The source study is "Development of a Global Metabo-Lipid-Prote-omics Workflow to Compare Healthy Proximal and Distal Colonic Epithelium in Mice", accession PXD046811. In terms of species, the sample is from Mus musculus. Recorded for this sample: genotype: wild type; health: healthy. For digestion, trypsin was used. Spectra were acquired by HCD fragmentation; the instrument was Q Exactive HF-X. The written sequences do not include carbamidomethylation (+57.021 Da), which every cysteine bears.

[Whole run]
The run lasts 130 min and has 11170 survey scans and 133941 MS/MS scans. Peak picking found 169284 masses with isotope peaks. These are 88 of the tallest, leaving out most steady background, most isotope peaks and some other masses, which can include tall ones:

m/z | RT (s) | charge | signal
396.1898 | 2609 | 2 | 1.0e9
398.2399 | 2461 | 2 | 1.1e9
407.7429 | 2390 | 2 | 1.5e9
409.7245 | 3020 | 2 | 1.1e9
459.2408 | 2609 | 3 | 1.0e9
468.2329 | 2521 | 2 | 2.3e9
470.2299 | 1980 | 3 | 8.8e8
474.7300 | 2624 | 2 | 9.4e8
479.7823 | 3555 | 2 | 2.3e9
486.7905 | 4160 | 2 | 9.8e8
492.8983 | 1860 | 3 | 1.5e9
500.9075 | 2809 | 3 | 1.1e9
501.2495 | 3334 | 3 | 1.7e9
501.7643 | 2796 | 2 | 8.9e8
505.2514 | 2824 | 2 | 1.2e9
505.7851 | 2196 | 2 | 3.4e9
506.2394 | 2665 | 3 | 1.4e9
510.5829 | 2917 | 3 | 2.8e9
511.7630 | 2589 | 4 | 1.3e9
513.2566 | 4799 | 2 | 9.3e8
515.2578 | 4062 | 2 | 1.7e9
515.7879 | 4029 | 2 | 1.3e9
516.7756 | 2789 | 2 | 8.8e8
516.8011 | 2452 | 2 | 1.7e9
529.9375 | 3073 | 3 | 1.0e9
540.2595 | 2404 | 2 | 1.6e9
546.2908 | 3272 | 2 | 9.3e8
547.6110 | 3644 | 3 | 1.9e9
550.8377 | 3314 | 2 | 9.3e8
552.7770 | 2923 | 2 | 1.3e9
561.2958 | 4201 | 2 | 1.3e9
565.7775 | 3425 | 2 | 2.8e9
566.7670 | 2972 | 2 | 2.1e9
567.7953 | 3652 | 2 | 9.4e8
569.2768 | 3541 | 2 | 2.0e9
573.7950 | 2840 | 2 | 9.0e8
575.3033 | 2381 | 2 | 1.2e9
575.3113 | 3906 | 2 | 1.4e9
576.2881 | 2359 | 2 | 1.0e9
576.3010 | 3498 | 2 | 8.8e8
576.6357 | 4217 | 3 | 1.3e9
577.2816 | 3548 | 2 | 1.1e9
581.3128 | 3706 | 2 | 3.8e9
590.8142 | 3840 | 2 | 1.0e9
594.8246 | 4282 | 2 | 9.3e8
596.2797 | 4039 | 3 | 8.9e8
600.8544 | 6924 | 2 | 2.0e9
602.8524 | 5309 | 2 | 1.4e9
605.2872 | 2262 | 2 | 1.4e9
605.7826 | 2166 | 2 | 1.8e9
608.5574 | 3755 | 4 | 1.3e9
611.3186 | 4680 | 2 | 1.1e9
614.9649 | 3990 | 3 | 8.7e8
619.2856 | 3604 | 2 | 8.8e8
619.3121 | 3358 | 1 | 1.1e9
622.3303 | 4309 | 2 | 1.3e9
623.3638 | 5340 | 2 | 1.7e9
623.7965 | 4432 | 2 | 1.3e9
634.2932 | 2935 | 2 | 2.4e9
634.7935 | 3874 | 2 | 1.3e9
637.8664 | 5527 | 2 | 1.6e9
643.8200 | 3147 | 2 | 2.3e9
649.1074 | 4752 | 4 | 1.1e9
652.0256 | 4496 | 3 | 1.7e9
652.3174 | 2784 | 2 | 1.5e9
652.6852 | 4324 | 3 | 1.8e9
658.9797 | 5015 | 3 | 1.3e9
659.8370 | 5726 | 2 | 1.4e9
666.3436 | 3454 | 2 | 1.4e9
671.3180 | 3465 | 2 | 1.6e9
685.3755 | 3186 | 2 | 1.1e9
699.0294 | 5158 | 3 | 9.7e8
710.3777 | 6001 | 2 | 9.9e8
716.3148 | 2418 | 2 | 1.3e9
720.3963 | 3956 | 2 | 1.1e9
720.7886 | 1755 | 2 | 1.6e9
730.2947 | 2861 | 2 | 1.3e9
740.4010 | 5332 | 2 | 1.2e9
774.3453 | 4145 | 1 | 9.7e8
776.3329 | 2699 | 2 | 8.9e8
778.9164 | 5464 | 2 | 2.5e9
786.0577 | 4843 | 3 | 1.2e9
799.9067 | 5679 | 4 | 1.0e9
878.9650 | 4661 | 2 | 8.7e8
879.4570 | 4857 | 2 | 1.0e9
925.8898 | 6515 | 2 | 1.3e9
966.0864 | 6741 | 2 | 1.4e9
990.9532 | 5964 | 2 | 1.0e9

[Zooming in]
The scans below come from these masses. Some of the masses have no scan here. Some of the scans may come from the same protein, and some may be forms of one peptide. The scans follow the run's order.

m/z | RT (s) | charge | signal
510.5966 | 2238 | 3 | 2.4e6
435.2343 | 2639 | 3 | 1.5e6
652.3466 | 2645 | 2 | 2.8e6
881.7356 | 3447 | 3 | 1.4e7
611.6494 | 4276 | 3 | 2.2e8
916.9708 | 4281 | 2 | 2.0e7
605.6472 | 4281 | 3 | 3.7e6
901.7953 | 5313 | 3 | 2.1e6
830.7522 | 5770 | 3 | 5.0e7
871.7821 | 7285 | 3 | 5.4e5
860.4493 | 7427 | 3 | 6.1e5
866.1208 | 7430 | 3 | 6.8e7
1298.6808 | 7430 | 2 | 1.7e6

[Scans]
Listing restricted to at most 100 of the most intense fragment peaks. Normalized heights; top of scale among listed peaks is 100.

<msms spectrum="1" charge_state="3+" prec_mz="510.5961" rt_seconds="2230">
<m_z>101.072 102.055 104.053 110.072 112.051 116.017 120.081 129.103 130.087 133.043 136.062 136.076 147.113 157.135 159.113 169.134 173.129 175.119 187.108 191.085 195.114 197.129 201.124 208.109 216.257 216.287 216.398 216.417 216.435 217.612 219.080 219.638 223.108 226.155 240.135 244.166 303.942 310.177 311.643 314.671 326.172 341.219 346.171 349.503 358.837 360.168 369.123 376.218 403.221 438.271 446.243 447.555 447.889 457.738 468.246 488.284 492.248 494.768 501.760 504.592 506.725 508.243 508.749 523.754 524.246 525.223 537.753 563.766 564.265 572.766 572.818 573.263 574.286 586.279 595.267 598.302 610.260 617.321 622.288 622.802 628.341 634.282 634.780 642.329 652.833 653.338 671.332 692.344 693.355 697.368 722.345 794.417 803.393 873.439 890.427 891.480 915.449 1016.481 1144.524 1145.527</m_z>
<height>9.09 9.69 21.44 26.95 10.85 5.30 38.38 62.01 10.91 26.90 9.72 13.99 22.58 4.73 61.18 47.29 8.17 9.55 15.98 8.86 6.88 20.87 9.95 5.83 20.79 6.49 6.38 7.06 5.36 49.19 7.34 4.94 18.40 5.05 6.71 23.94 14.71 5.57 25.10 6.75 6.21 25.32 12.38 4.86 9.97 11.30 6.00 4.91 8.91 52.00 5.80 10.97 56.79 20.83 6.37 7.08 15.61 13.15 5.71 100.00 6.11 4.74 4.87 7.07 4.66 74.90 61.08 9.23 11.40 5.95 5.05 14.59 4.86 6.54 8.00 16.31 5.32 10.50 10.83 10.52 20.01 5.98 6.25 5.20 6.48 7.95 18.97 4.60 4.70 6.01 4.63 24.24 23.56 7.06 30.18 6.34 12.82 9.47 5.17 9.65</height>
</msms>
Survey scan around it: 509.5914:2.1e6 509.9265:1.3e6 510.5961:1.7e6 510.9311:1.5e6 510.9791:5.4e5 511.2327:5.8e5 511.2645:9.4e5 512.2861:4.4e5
Candidate: QPCRPPPVCPPPK
Confidence: 99%
From: Small proline-rich protein 2A1 (Sprr2a1, Q9CQK8)
Peak annotations: 147.113 is y1 | 244.166 is y2 | 341.219 is y3 | 438.271 is y4 | 219.638 is y4++ | 598.302 is y5 | 697.368 is y6 | 794.417 is y7 | 891.480 is y8 | 446.243 is y8++ | 494.768 is y9++ | 572.818 is y10++ | 652.833 is y11++ | 692.344 is b12++ | 129.103 is y1-H2O | 130.087 is y1-NH3 | 226.155 is y2-H2O | 208.109 is b2-H2O | 369.123 is b3-NH3 | 524.246 is b4-H2O | 525.223 is b4-NH3 | 311.643 is b5-NH3++ | 360.168 is b6-NH3++ | 915.449 is b8-NH3 | 457.738 is b8-H2O++ | 537.753 is b9-H2O++ | 586.279 is b10-H2O++ | 101.072 is a1 | 504.592 is p-H2O+++ | 133.043 is Imm-C(cam) | 653.338 is y11++ M+1

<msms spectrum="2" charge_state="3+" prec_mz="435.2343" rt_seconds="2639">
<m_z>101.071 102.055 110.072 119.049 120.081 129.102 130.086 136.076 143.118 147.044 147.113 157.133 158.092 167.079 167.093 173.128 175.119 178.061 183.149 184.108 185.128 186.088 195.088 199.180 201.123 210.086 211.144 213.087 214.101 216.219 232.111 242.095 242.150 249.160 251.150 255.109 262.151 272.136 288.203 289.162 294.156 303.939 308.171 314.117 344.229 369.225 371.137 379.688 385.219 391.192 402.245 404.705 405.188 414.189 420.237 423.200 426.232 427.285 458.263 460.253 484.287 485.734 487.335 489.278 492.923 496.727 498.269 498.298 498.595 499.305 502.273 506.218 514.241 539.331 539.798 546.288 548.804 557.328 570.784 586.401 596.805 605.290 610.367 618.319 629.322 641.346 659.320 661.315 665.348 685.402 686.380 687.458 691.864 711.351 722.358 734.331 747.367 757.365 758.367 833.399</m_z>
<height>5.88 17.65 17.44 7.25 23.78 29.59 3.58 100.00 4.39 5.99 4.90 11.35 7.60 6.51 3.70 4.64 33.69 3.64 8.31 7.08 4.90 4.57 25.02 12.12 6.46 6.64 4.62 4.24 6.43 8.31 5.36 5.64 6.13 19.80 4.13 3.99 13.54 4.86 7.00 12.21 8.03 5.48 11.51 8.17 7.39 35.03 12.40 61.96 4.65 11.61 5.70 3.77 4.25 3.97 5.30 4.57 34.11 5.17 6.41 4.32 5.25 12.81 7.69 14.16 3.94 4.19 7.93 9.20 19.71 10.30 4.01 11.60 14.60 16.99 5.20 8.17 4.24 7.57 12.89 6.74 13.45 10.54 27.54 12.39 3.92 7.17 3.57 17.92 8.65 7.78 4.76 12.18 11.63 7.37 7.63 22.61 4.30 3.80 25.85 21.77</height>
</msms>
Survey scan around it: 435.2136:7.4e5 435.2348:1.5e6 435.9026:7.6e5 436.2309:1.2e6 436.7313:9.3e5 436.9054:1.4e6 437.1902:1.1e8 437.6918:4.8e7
Candidate: KLSEVEESINR
Confidence: 90%
From: COMM domain-containing protein 1 (Commd1, Q8K4M5)
Peak annotations: 175.119 is y1 | 289.162 is y2 | 402.245 is y3 | 489.278 is y4 | 618.319 is y5 | 747.367 is y6 | 458.263 is b4 | 557.328 is b5 | 686.380 is b6 | 158.092 is y1-NH3 | 272.136 is y2-NH3 | 385.219 is y3-NH3 | 102.055 is Imm-E

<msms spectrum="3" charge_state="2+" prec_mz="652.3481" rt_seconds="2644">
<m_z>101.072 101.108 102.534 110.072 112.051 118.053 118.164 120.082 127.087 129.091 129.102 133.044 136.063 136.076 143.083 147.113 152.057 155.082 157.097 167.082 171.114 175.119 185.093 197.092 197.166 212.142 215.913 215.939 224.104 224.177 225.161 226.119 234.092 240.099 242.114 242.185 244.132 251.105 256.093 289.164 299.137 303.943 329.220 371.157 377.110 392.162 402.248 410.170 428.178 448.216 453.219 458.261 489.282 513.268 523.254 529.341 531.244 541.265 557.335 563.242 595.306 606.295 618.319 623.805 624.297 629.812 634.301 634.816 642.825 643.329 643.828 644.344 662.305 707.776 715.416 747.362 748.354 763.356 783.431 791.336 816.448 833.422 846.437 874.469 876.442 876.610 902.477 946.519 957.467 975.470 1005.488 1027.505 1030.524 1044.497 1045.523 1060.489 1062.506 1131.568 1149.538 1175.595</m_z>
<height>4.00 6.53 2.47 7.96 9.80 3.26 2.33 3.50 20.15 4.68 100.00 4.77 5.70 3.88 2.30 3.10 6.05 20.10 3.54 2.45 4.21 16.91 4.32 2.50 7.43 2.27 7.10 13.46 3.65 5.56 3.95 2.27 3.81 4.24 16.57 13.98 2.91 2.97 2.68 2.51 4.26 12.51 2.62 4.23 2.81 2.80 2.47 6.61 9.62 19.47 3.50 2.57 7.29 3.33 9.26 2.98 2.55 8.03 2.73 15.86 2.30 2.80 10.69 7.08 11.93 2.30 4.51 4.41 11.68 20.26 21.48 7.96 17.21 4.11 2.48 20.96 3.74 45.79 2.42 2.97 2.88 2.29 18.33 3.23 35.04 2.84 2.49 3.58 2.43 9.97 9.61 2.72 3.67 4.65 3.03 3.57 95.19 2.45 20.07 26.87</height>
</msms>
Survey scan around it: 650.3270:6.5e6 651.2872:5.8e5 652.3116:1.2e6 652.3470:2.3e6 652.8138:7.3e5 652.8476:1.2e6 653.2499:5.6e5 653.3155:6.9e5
Same neutral mass as scan 2, in a different charge state and at about the same time. The peaks in common include that scan's b4, b5, y1, y2, y3, y4, y5 and y6.
Candidate: KLSEVEESINR
Confidence: 99%
From: COMM domain-containing protein 1 (Commd1, Q8K4M5)
Peak annotations: 175.119 is y1 | 289.164 is y2 | 402.248 is y3 | 489.282 is y4 | 618.319 is y5 | 747.362 is y6 | 846.437 is y7 | 975.470 is y8 | 1062.506 is y9 | 1175.595 is y10 | 242.185 is b2 | 329.220 is b3 | 458.261 is b4 | 557.335 is b5 | 957.467 is y8-H2O | 1044.497 is y9-H2O | 224.177 is b2-H2O | 225.161 is b2-NH3 | 101.108 is a1 | 643.329 is p-H2O++ | 643.828 is p-NH3++
Another precursor seems to contribute: GPSGELTVDGSER/2 at m/z 652.31, with 155.082 is b2 | 242.114 is b3 | 299.137 is b4 | 428.178 is b5 | 448.216 is y4 | 541.265 is b6 | 563.242 is y5 | 763.356 is y7 | 876.442 is y8 | 1005.488 is y9 | 1149.538 is y11

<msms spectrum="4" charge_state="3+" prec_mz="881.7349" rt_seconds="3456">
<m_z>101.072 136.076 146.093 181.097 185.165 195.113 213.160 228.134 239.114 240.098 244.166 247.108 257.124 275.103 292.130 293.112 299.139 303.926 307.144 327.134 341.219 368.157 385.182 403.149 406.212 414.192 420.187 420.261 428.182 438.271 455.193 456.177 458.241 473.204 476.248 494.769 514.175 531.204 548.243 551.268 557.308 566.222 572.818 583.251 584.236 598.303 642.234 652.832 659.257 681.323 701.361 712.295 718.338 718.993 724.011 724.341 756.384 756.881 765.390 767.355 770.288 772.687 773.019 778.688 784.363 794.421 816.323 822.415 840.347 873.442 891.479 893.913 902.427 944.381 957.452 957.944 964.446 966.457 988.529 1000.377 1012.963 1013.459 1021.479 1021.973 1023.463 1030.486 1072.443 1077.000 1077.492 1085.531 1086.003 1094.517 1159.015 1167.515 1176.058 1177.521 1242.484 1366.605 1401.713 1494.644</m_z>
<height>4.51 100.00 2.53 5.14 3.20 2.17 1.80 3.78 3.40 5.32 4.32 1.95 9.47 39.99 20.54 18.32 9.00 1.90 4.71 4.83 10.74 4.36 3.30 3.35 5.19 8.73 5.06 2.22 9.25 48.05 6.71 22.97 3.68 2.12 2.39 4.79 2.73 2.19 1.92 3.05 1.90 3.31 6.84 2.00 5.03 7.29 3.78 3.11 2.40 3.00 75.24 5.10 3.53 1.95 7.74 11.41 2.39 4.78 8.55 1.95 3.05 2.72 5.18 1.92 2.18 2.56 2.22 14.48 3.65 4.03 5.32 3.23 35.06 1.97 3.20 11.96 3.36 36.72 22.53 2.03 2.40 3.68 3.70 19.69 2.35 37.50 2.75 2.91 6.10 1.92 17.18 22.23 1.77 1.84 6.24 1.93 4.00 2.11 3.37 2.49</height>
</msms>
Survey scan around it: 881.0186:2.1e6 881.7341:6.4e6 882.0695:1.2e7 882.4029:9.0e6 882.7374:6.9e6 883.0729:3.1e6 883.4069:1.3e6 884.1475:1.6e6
Against scan 1, the neutral mass is about 1113.42 Da heavier. Recurring here: scan 1's y3, y4, y5, y7, y8, y9++, y10++ and y11++.
Candidate: [+42.0106]-SYYQQQCNQPCRPPPVCPPPK
Confidence: 99%
From: Small proline-rich protein 2A1 (Sprr2a1, Q9CQK8)
Peak annotations: 244.166 is y2 | 341.219 is y3 | 438.271 is y4 | 598.303 is y5 | 794.421 is y7 | 891.479 is y8 | 988.529 is y9 | 494.769 is y9++ | 572.818 is y10++ | 652.832 is y11++ | 1401.713 is y12 | 701.361 is y12++ | 765.390 is y13++ | 822.415 is y14++ | 902.427 is y15++ | 966.457 is y16++ | 1030.486 is y17++ | 1094.517 is y18++ | 784.363 is y19+++ | 293.112 is b2 | 456.177 is b3 | 584.236 is b4 | 712.295 is b5 | 840.347 is b6 | 1000.377 is b7 | 1242.484 is b9 | 420.261 is y4-H2O | 756.881 is y13-NH3++ | 893.913 is y15-NH3++ | 957.944 is y16-NH3++ | 1021.973 is y17-NH3++ | 1086.003 is y18-NH3++ | 275.103 is b2-H2O | 566.222 is b4-H2O | 428.182 is a3 | 195.113 is int. PP | 257.124 is int. QQ | 292.130 is int. YQ | 299.139 is int. YY-CO | 327.134 is int. YY | 385.182 is int. QQQ | 414.192 is int. PCR | 420.187 is int. YQQ | 455.193 is int. YYQ | 548.243 is int. YQQQ | 551.268 is int. PPPVC | 583.251 is int. YYQQ | 101.072 is Imm-Q | 136.076 is Imm-Y

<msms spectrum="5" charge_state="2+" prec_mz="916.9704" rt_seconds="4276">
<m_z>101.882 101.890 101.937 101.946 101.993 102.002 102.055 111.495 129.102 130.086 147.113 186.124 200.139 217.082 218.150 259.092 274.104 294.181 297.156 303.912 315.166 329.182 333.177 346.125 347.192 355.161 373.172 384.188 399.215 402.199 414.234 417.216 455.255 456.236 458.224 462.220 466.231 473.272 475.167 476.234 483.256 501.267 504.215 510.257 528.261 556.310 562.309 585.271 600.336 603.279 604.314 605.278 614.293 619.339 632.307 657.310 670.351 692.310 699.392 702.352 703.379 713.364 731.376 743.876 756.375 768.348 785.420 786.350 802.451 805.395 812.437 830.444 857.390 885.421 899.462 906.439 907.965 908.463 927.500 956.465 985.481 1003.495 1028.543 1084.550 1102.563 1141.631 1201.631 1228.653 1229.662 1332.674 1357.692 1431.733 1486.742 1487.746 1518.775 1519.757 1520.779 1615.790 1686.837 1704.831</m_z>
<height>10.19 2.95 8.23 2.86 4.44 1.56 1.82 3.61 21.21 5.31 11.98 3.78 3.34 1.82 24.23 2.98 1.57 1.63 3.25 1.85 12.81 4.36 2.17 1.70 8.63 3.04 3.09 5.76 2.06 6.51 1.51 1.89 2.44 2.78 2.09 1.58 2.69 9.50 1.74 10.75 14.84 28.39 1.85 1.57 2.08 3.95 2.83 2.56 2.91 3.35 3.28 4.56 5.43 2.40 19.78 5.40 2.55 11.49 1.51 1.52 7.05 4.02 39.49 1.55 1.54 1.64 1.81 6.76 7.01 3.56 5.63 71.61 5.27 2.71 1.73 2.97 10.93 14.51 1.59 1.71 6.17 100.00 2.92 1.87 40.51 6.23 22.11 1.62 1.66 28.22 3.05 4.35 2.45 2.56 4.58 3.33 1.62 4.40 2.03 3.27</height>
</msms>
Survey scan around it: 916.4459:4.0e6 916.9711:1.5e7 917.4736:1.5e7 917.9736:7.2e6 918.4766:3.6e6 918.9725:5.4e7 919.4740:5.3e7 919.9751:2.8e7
Candidate: KGESVMVVPTLSEEEAK
Confidence: 99%
From: Peroxiredoxin-6 (Prdx6, O08709)
Peak annotations: 147.113 is y1 | 218.150 is y2 | 347.192 is y3 | 476.234 is y4 | 605.278 is y5 | 692.310 is y6 | 805.395 is y7 | 906.439 is y8 | 1003.495 is y9 | 1102.563 is y10 | 1201.631 is y11 | 1332.674 is y12 | 1431.733 is y13 | 1518.775 is y14 | 1704.831 is y16 | 186.124 is b2 | 315.166 is b3 | 402.199 is b4 | 501.267 is b5 | 632.307 is b6 | 731.376 is b7 | 830.444 is b8 | 927.500 is b9 | 1028.543 is b10 | 1141.631 is b11 | 1228.653 is b12 | 1357.692 is b13 | 1486.742 is b14 | 743.876 is b14++ | 1615.790 is b15 | 1686.837 is b16 | 129.102 is y1-H2O | 130.086 is y1-NH3 | 200.139 is y2-H2O | 329.182 is y3-H2O | 458.224 is y4-H2O | 985.481 is y9-H2O | 1084.550 is y10-H2O | 297.156 is b3-H2O | 384.188 is b4-H2O | 483.256 is b5-H2O | 614.293 is b6-H2O | 713.364 is b7-H2O | 812.437 is b8-H2O | 562.309 is b11-H2O++ | 670.351 is b13-H2O++ | 473.272 is a5 | 604.314 is a6 | 703.379 is a7 | 802.451 is a8 | 907.965 is p-H2O++ | 908.463 is p-NH3++ | 217.082 is int. ES | 259.092 is int. EE | 274.104 is int. GES | 346.125 is int. SEE | 373.172 is int. GESV | 417.216 is int. SVMV | 475.167 is int. SEEE | 657.310 is int. PTLSEE | 102.055 is Imm-E | 1229.662 is b12 M+1 | 1487.746 is b14 M+1

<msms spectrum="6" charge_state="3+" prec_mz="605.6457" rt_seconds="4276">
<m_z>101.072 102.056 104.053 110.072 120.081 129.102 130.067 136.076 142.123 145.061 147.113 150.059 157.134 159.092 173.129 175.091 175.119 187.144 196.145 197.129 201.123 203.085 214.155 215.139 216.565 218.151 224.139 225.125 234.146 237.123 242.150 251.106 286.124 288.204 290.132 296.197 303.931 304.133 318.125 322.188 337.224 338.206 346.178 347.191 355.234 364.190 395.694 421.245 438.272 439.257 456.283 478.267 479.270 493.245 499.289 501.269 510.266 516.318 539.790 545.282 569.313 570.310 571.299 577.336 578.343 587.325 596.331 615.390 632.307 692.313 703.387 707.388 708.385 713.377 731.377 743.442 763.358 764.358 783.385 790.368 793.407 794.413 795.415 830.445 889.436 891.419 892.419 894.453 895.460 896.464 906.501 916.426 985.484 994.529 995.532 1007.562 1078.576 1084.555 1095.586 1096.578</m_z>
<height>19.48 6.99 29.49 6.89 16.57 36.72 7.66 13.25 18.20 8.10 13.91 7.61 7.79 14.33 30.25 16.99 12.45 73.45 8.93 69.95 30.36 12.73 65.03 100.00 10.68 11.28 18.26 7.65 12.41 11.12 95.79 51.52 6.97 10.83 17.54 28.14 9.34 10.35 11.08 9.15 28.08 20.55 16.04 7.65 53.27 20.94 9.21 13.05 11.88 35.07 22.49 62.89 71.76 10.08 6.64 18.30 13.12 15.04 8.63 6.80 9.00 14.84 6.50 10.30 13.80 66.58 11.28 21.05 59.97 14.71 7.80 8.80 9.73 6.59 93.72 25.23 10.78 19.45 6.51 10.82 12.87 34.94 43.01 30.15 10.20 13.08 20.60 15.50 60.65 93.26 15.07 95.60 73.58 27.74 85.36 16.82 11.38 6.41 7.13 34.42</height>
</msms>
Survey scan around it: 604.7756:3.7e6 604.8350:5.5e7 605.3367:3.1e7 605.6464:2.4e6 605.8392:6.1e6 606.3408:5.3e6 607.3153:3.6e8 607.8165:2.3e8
Compared with scan 5, the neutral mass is about 18.01 Da lighter. Shared peaks include scan 5's b5, b6, b7, b8, y1, y2, y3 and y6. Moved by the same mass: scan 5's y9 to 985.484, y10 to 1084.555.
Candidate: KGESVMVVPT[-18.0106]LSEEEAK
Confidence: 80%
From: Peroxiredoxin-6 (Prdx6, O08709), if the peptide is right
Peak annotations: 147.113 is y1 | 218.151 is y2 | 347.191 is y3 | 692.313 is y6 | 985.484 is y9 | 493.245 is y9++ | 1084.555 is y10 | 501.269 is b5 | 632.307 is b6 | 731.377 is b7 | 830.445 is b8 | 129.102 is y1-H2O | 201.123 is y2-NH3 | 102.056 is Imm-E | 104.053 is Imm-M

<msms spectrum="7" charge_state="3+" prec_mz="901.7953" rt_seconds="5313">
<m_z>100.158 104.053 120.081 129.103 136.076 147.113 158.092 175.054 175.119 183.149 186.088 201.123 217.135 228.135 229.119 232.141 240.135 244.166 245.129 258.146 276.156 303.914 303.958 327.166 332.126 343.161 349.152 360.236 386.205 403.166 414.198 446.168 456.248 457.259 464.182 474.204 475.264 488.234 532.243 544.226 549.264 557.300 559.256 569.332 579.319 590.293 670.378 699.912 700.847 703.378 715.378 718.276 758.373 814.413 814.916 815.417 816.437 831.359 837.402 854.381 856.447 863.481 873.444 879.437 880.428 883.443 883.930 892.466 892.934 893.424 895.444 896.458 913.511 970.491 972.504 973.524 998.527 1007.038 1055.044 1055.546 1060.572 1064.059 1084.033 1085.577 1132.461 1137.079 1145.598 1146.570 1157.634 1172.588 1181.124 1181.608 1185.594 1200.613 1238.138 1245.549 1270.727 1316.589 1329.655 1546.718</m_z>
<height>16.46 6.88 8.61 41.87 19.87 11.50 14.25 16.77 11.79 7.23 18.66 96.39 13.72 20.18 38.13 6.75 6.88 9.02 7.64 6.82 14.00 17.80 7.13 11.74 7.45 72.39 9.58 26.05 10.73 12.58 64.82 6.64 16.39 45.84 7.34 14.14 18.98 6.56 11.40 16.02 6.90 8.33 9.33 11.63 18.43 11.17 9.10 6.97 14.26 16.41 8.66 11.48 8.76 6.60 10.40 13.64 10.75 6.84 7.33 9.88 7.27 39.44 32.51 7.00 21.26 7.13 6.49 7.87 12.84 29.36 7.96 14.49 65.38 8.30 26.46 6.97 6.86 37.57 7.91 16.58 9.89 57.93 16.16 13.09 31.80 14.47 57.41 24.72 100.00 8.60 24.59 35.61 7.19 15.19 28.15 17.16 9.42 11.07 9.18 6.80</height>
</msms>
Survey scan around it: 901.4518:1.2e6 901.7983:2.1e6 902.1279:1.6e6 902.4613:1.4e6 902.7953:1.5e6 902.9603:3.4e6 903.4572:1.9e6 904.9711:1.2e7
Candidate: DINAYNGETPTEKLPFPIIDDKGR
Confidence: 99%
From: Peroxiredoxin-6 (Prdx6, O08709)
Peak annotations: 175.119 is y1 | 232.141 is y2 | 360.236 is y3 | 475.264 is y4 | 590.293 is y5 | 703.378 is y6 | 913.511 is y8 | 457.259 is y8++ | 1060.572 is y9 | 1157.634 is y10 | 579.319 is y10++ | 1270.727 is y11 | 699.912 is y12++ | 863.481 is y15++ | 1007.038 is y18++ | 1064.059 is y19++ | 1145.598 is y20++ | 1181.124 is y21++ | 1238.138 is y22++ | 229.119 is b2 | 343.161 is b3 | 414.198 is b4 | 1172.588 is b21++ | 158.092 is y1-NH3 | 998.527 is y18-NH3++ | 1055.044 is y19-H2O++ | 1055.546 is y19-NH3++ | 1137.079 is y20-NH3++ | 559.256 is b5-H2O | 201.123 is a2 | 386.205 is a4 | 186.088 is int. NA | 217.135 is int. PF-CO | 228.135 is int. IN | 240.135 is int. EK-H2O | 245.129 is int. PF | 258.146 is int. EK | 349.152 is int. NAY | 456.248 is int. PTEK | 464.182 is int. YNGE | 569.332 is int. PTEKL | 120.081 is Imm-F | 136.076 is Imm-Y

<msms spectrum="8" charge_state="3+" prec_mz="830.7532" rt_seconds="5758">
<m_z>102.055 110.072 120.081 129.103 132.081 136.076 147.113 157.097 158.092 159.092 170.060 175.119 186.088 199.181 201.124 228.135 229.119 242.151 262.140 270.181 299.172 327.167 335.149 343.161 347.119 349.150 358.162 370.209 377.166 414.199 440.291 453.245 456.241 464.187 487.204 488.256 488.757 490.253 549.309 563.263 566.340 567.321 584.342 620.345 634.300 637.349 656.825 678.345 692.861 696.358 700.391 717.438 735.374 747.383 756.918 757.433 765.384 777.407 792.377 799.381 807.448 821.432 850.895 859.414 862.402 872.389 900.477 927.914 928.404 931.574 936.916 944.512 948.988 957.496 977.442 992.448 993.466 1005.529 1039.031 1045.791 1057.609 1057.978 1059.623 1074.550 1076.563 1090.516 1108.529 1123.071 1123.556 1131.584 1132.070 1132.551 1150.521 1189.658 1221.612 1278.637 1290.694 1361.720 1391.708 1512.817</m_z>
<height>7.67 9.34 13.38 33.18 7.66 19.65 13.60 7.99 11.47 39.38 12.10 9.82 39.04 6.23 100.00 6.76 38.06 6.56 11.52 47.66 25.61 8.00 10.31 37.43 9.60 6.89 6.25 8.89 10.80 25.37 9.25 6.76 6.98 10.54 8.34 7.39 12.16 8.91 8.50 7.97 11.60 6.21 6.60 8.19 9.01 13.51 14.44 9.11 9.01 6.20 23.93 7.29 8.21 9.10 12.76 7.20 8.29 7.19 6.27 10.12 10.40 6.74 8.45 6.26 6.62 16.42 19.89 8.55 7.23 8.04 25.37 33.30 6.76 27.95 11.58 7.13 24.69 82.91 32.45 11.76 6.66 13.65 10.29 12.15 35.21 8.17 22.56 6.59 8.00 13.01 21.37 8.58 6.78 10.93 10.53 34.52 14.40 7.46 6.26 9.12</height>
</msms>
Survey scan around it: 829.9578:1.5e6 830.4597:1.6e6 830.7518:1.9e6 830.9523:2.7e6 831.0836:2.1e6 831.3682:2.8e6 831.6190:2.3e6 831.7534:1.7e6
Relative to scan 7, this peptide measures about 213.13 Da lighter. Shared peaks include that scan's b2, b3 and b4. Moved by the same mass: that scan's y3 to 147.113 (y1 here), y4 to 262.140 (y2 here), y5 to 377.166 (y3 here), y6 to 490.253 (y4 here), y8 to 700.391 (y6 here).
Candidate: DINAYNGETPTEKLPFPIIDDK
Confidence: 99%
From: Peroxiredoxin-6 (Prdx6, O08709)
Peak annotations: 147.113 is y1 | 262.140 is y2 | 377.166 is y3 | 490.253 is y4 | 700.391 is y6 | 944.512 is y8 | 1512.817 is y13 | 756.918 is y13++ | 807.448 is y14++ | 900.477 is y16++ | 957.496 is y17++ | 1039.031 is y18++ | 1074.550 is y19++ | 229.119 is b2 | 343.161 is b3 | 414.199 is b4 | 129.103 is y1-H2O | 584.342 is y10-H2O++ | 948.988 is y17-NH3++ | 201.124 is a2 | 299.172 is int. INA | 349.150 is int. NAY | 102.055 is Imm-E | 120.081 is Imm-F | 136.076 is Imm-Y
Another precursor seems to contribute: GVLLGIDDLQTNQFK/2 at m/z 830.95, with 157.097 is b2 | 270.181 is b3 | 440.291 is b5 | 1108.529 is y9 | 1221.612 is y10 | 1278.637 is y11

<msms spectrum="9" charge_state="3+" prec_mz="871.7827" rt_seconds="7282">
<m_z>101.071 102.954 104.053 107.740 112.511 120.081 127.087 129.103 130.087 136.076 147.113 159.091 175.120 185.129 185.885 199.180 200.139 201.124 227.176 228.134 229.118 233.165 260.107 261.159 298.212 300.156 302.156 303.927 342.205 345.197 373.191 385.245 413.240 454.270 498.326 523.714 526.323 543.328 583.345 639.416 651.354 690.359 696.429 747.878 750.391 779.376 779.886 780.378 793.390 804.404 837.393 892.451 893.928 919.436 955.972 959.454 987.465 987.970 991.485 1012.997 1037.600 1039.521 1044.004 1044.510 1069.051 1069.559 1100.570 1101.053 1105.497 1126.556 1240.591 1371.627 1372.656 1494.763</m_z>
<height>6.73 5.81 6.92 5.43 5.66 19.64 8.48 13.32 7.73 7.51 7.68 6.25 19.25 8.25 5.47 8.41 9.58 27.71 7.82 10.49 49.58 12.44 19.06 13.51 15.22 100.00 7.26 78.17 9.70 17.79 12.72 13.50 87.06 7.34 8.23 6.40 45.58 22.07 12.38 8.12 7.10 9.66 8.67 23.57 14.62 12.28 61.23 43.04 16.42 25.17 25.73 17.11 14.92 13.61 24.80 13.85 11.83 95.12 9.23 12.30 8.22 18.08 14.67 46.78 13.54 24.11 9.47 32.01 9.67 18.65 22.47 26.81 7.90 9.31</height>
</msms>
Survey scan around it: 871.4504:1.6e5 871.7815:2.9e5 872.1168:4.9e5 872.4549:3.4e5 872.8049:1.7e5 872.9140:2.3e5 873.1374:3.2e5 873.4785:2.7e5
Candidate: DLAILLGMLDPVEKDAN[+0.9840]NM[+15.9949]PVTAR
Confidence: 95%
From: a variant or close relative of Peroxiredoxin-6 (Prdx6, O08709)
Peak annotations: 175.120 is y1 | 543.328 is y5 | 690.359 is y6 | 804.404 is y7 | 919.436 is y8 | 1105.497 is y10 | 779.886 is y14++ | 837.393 is y15++ | 893.928 is y16++ | 959.454 is y17++ | 987.970 is y18++ | 1044.510 is y19++ | 1101.053 is y20++ | 229.118 is b2 | 300.156 is b3 | 413.240 is b4 | 526.323 is b5 | 639.416 is b6 | 696.429 is b7 | 1494.763 is y14-CH4SO | 747.878 is y14-CH4SO++ | 955.972 is y18-CH4SO++ | 1069.051 is y20-CH4SO++ | 201.124 is a2 | 385.245 is a4 | 498.326 is a5 | 185.129 is int. LA | 199.180 is int. IL-CO | 227.176 is int. IL | 298.212 is int. LAI | 302.156 is int. LGM | 454.270 is int. PVEK | 104.053 is Imm-M | 1069.559 is y20-CH4SO++ M+1

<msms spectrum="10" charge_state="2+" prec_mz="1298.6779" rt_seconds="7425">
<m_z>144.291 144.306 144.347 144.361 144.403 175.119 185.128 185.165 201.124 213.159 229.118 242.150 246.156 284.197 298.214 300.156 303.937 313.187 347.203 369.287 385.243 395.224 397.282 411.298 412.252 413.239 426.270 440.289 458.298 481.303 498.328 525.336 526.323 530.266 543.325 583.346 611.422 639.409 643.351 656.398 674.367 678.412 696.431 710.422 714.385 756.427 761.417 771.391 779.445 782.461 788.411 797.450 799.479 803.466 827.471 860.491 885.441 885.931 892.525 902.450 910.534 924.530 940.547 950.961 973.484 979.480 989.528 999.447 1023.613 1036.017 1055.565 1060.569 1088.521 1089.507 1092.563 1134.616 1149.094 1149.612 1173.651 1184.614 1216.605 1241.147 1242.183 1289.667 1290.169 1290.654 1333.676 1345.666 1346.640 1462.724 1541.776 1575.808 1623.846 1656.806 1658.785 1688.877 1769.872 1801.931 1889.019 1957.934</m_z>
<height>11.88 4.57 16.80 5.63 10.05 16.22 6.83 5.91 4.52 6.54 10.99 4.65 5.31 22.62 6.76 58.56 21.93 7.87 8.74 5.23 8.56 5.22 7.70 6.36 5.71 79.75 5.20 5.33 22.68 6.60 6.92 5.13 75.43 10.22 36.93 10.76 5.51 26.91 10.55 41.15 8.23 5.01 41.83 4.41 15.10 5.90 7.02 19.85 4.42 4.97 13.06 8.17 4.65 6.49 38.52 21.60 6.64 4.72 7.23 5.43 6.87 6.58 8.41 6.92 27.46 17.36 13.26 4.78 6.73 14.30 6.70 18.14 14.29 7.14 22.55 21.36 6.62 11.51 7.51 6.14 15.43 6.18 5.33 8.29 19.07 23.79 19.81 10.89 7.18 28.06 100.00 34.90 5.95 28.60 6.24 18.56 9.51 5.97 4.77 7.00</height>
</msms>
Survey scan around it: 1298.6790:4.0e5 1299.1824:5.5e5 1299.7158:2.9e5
Against scan 9, the neutral mass is about 16.99 Da lighter. Recurring here: that scan's b2, b3, b4, b5, b6, b7, y1 and y5. Shifted by that mass, divided by the ion's charge: scan 9's y8 to 902.450, y10 to 1088.521, y14++ to 771.391, y16++ to 885.441, y17++ to 950.961.
Candidate: DLAILLGMLDPVEKDANNMPVTAR
Confidence: 99%
From: a variant or close relative of Peroxiredoxin-6 (Prdx6, O08709)
Peak annotations: 175.119 is y1 | 246.156 is y2 | 347.203 is y3 | 543.325 is y5 | 674.367 is y6 | 788.411 is y7 | 902.450 is y8 | 973.484 is y9 | 1088.521 is y10 | 1216.605 is y11 | 1345.666 is y12 | 1541.776 is y14 | 771.391 is y14++ | 1656.806 is y15 | 1769.872 is y16 | 885.441 is y16++ | 950.961 is y17++ | 1957.934 is y18 | 979.480 is y18++ | 1036.017 is y19++ | 1092.563 is y20++ | 1149.094 is y21++ | 1184.614 is y22++ | 1241.147 is y23++ | 229.118 is b2 | 300.156 is b3 | 413.239 is b4 | 526.323 is b5 | 639.409 is b6 | 696.431 is b7 | 827.471 is b8 | 940.547 is b9 | 1055.565 is b10 | 1623.846 is b15 | 395.224 is b4-H2O | 678.412 is b7-H2O | 1134.616 is b11-H2O | 201.124 is a2 | 385.243 is a4 | 498.328 is a5 | 799.479 is a8 | 1289.667 is p-H2O++ | 1290.169 is p-NH3++ | 185.128 is int. LA | 284.197 is int. LLG | 298.214 is int. LAI | 397.282 is int. ILLG | 411.298 is int. LAIL

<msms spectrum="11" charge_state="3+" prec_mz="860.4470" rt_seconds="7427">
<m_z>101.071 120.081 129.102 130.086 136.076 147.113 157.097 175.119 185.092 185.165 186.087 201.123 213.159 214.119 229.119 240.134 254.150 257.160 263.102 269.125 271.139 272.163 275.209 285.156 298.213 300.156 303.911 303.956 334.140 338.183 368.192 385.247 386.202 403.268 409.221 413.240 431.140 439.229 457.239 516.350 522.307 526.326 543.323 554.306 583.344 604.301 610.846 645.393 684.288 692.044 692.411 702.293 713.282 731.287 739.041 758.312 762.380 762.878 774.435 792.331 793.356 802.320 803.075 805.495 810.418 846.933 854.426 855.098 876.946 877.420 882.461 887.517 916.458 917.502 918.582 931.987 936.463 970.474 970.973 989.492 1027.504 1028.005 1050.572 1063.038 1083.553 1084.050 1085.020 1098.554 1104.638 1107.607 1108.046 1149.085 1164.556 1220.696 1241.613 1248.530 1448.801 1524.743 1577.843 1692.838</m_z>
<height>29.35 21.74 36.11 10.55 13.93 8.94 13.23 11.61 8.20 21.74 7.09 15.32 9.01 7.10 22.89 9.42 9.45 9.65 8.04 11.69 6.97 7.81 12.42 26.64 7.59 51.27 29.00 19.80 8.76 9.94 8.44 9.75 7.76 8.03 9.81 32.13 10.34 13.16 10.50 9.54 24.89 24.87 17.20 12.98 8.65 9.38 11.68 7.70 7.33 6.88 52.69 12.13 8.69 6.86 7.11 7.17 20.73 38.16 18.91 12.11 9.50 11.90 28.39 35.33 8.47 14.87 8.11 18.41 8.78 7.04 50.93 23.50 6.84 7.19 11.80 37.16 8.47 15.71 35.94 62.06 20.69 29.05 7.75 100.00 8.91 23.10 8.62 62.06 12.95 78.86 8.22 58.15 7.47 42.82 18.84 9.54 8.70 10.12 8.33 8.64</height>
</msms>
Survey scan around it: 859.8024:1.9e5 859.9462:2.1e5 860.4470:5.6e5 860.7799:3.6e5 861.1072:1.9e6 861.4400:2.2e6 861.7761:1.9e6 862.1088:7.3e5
Candidate: DLAILLGMLDPVEKDAN[-17.0265]NMPVTAR
Confidence: 20%
Alternatives: DLAILLGMLDPVEKDANN[-17.0265]MPVTAR (confidence 20%)
From: a variant or close relative of Peroxiredoxin-6 (Prdx6, O08709), if the peptide is right
Peak annotations for the leading candidate: 175.119 is y1 | 543.323 is y5 | 272.163 is y5++ | 1524.743 is y14 | 762.878 is y14++ | 876.946 is y16++ | 970.973 is y18++ | 1027.504 is y19++ | 1084.050 is y20++ | 229.119 is b2 | 300.156 is b3 | 413.240 is b4 | 526.326 is b5 | 1108.046 is b21-H2O++ | 201.123 is a2 | 385.247 is a4 | 1028.005 is y19++ M+1

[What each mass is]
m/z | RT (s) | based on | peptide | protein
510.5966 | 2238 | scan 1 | QPCRPPPVCPPPK | Sprr2a1
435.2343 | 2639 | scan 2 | KLSEVEESINR | Commd1
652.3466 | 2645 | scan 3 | KLSEVEESINR | Commd1
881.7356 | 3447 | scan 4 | [+42.0106]-SYYQQQCNQPCRPPPVCPPPK | Sprr2a1
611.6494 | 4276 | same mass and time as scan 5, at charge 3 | KGESVMVVPTLSEEEAK | Prdx6
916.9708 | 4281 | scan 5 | KGESVMVVPTLSEEEAK | Prdx6
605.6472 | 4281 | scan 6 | KGESVMVVPT[-18.0106]LSEEEAK (uncertain) | Prdx6, if the peptide is right
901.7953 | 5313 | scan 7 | DINAYNGETPTEKLPFPIIDDKGR | Prdx6
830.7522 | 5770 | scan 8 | DINAYNGETPTEKLPFPIIDDK | Prdx6
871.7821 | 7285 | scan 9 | DLAILLGMLDPVEKDAN[+0.9840]NM[+15.9949]PVTAR | a variant or close relative of Prdx6
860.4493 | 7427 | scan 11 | DLAILLGMLDPVEKDAN[-17.0265]NMPVTAR (only a guess) | a variant or close relative of Prdx6, if the peptide is right
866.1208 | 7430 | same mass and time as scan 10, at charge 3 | DLAILLGMLDPVEKDANNMPVTAR | a variant or close relative of Prdx6
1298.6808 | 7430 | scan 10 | DLAILLGMLDPVEKDANNMPVTAR | a variant or close relative of Prdx6

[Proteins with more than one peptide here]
- Scans 1 and 4: 2 peptides of Small proline-rich protein 2A1 (Sprr2a1, Q9CQK8). These scans cover residues 2-22 of its 83 residues.
- Scans 5, 7, 8, 9 and 10: 4 peptides of Peroxiredoxin-6 (Prdx6, O08709) or of its close relatives. Scans 6 and 11 may belong here too.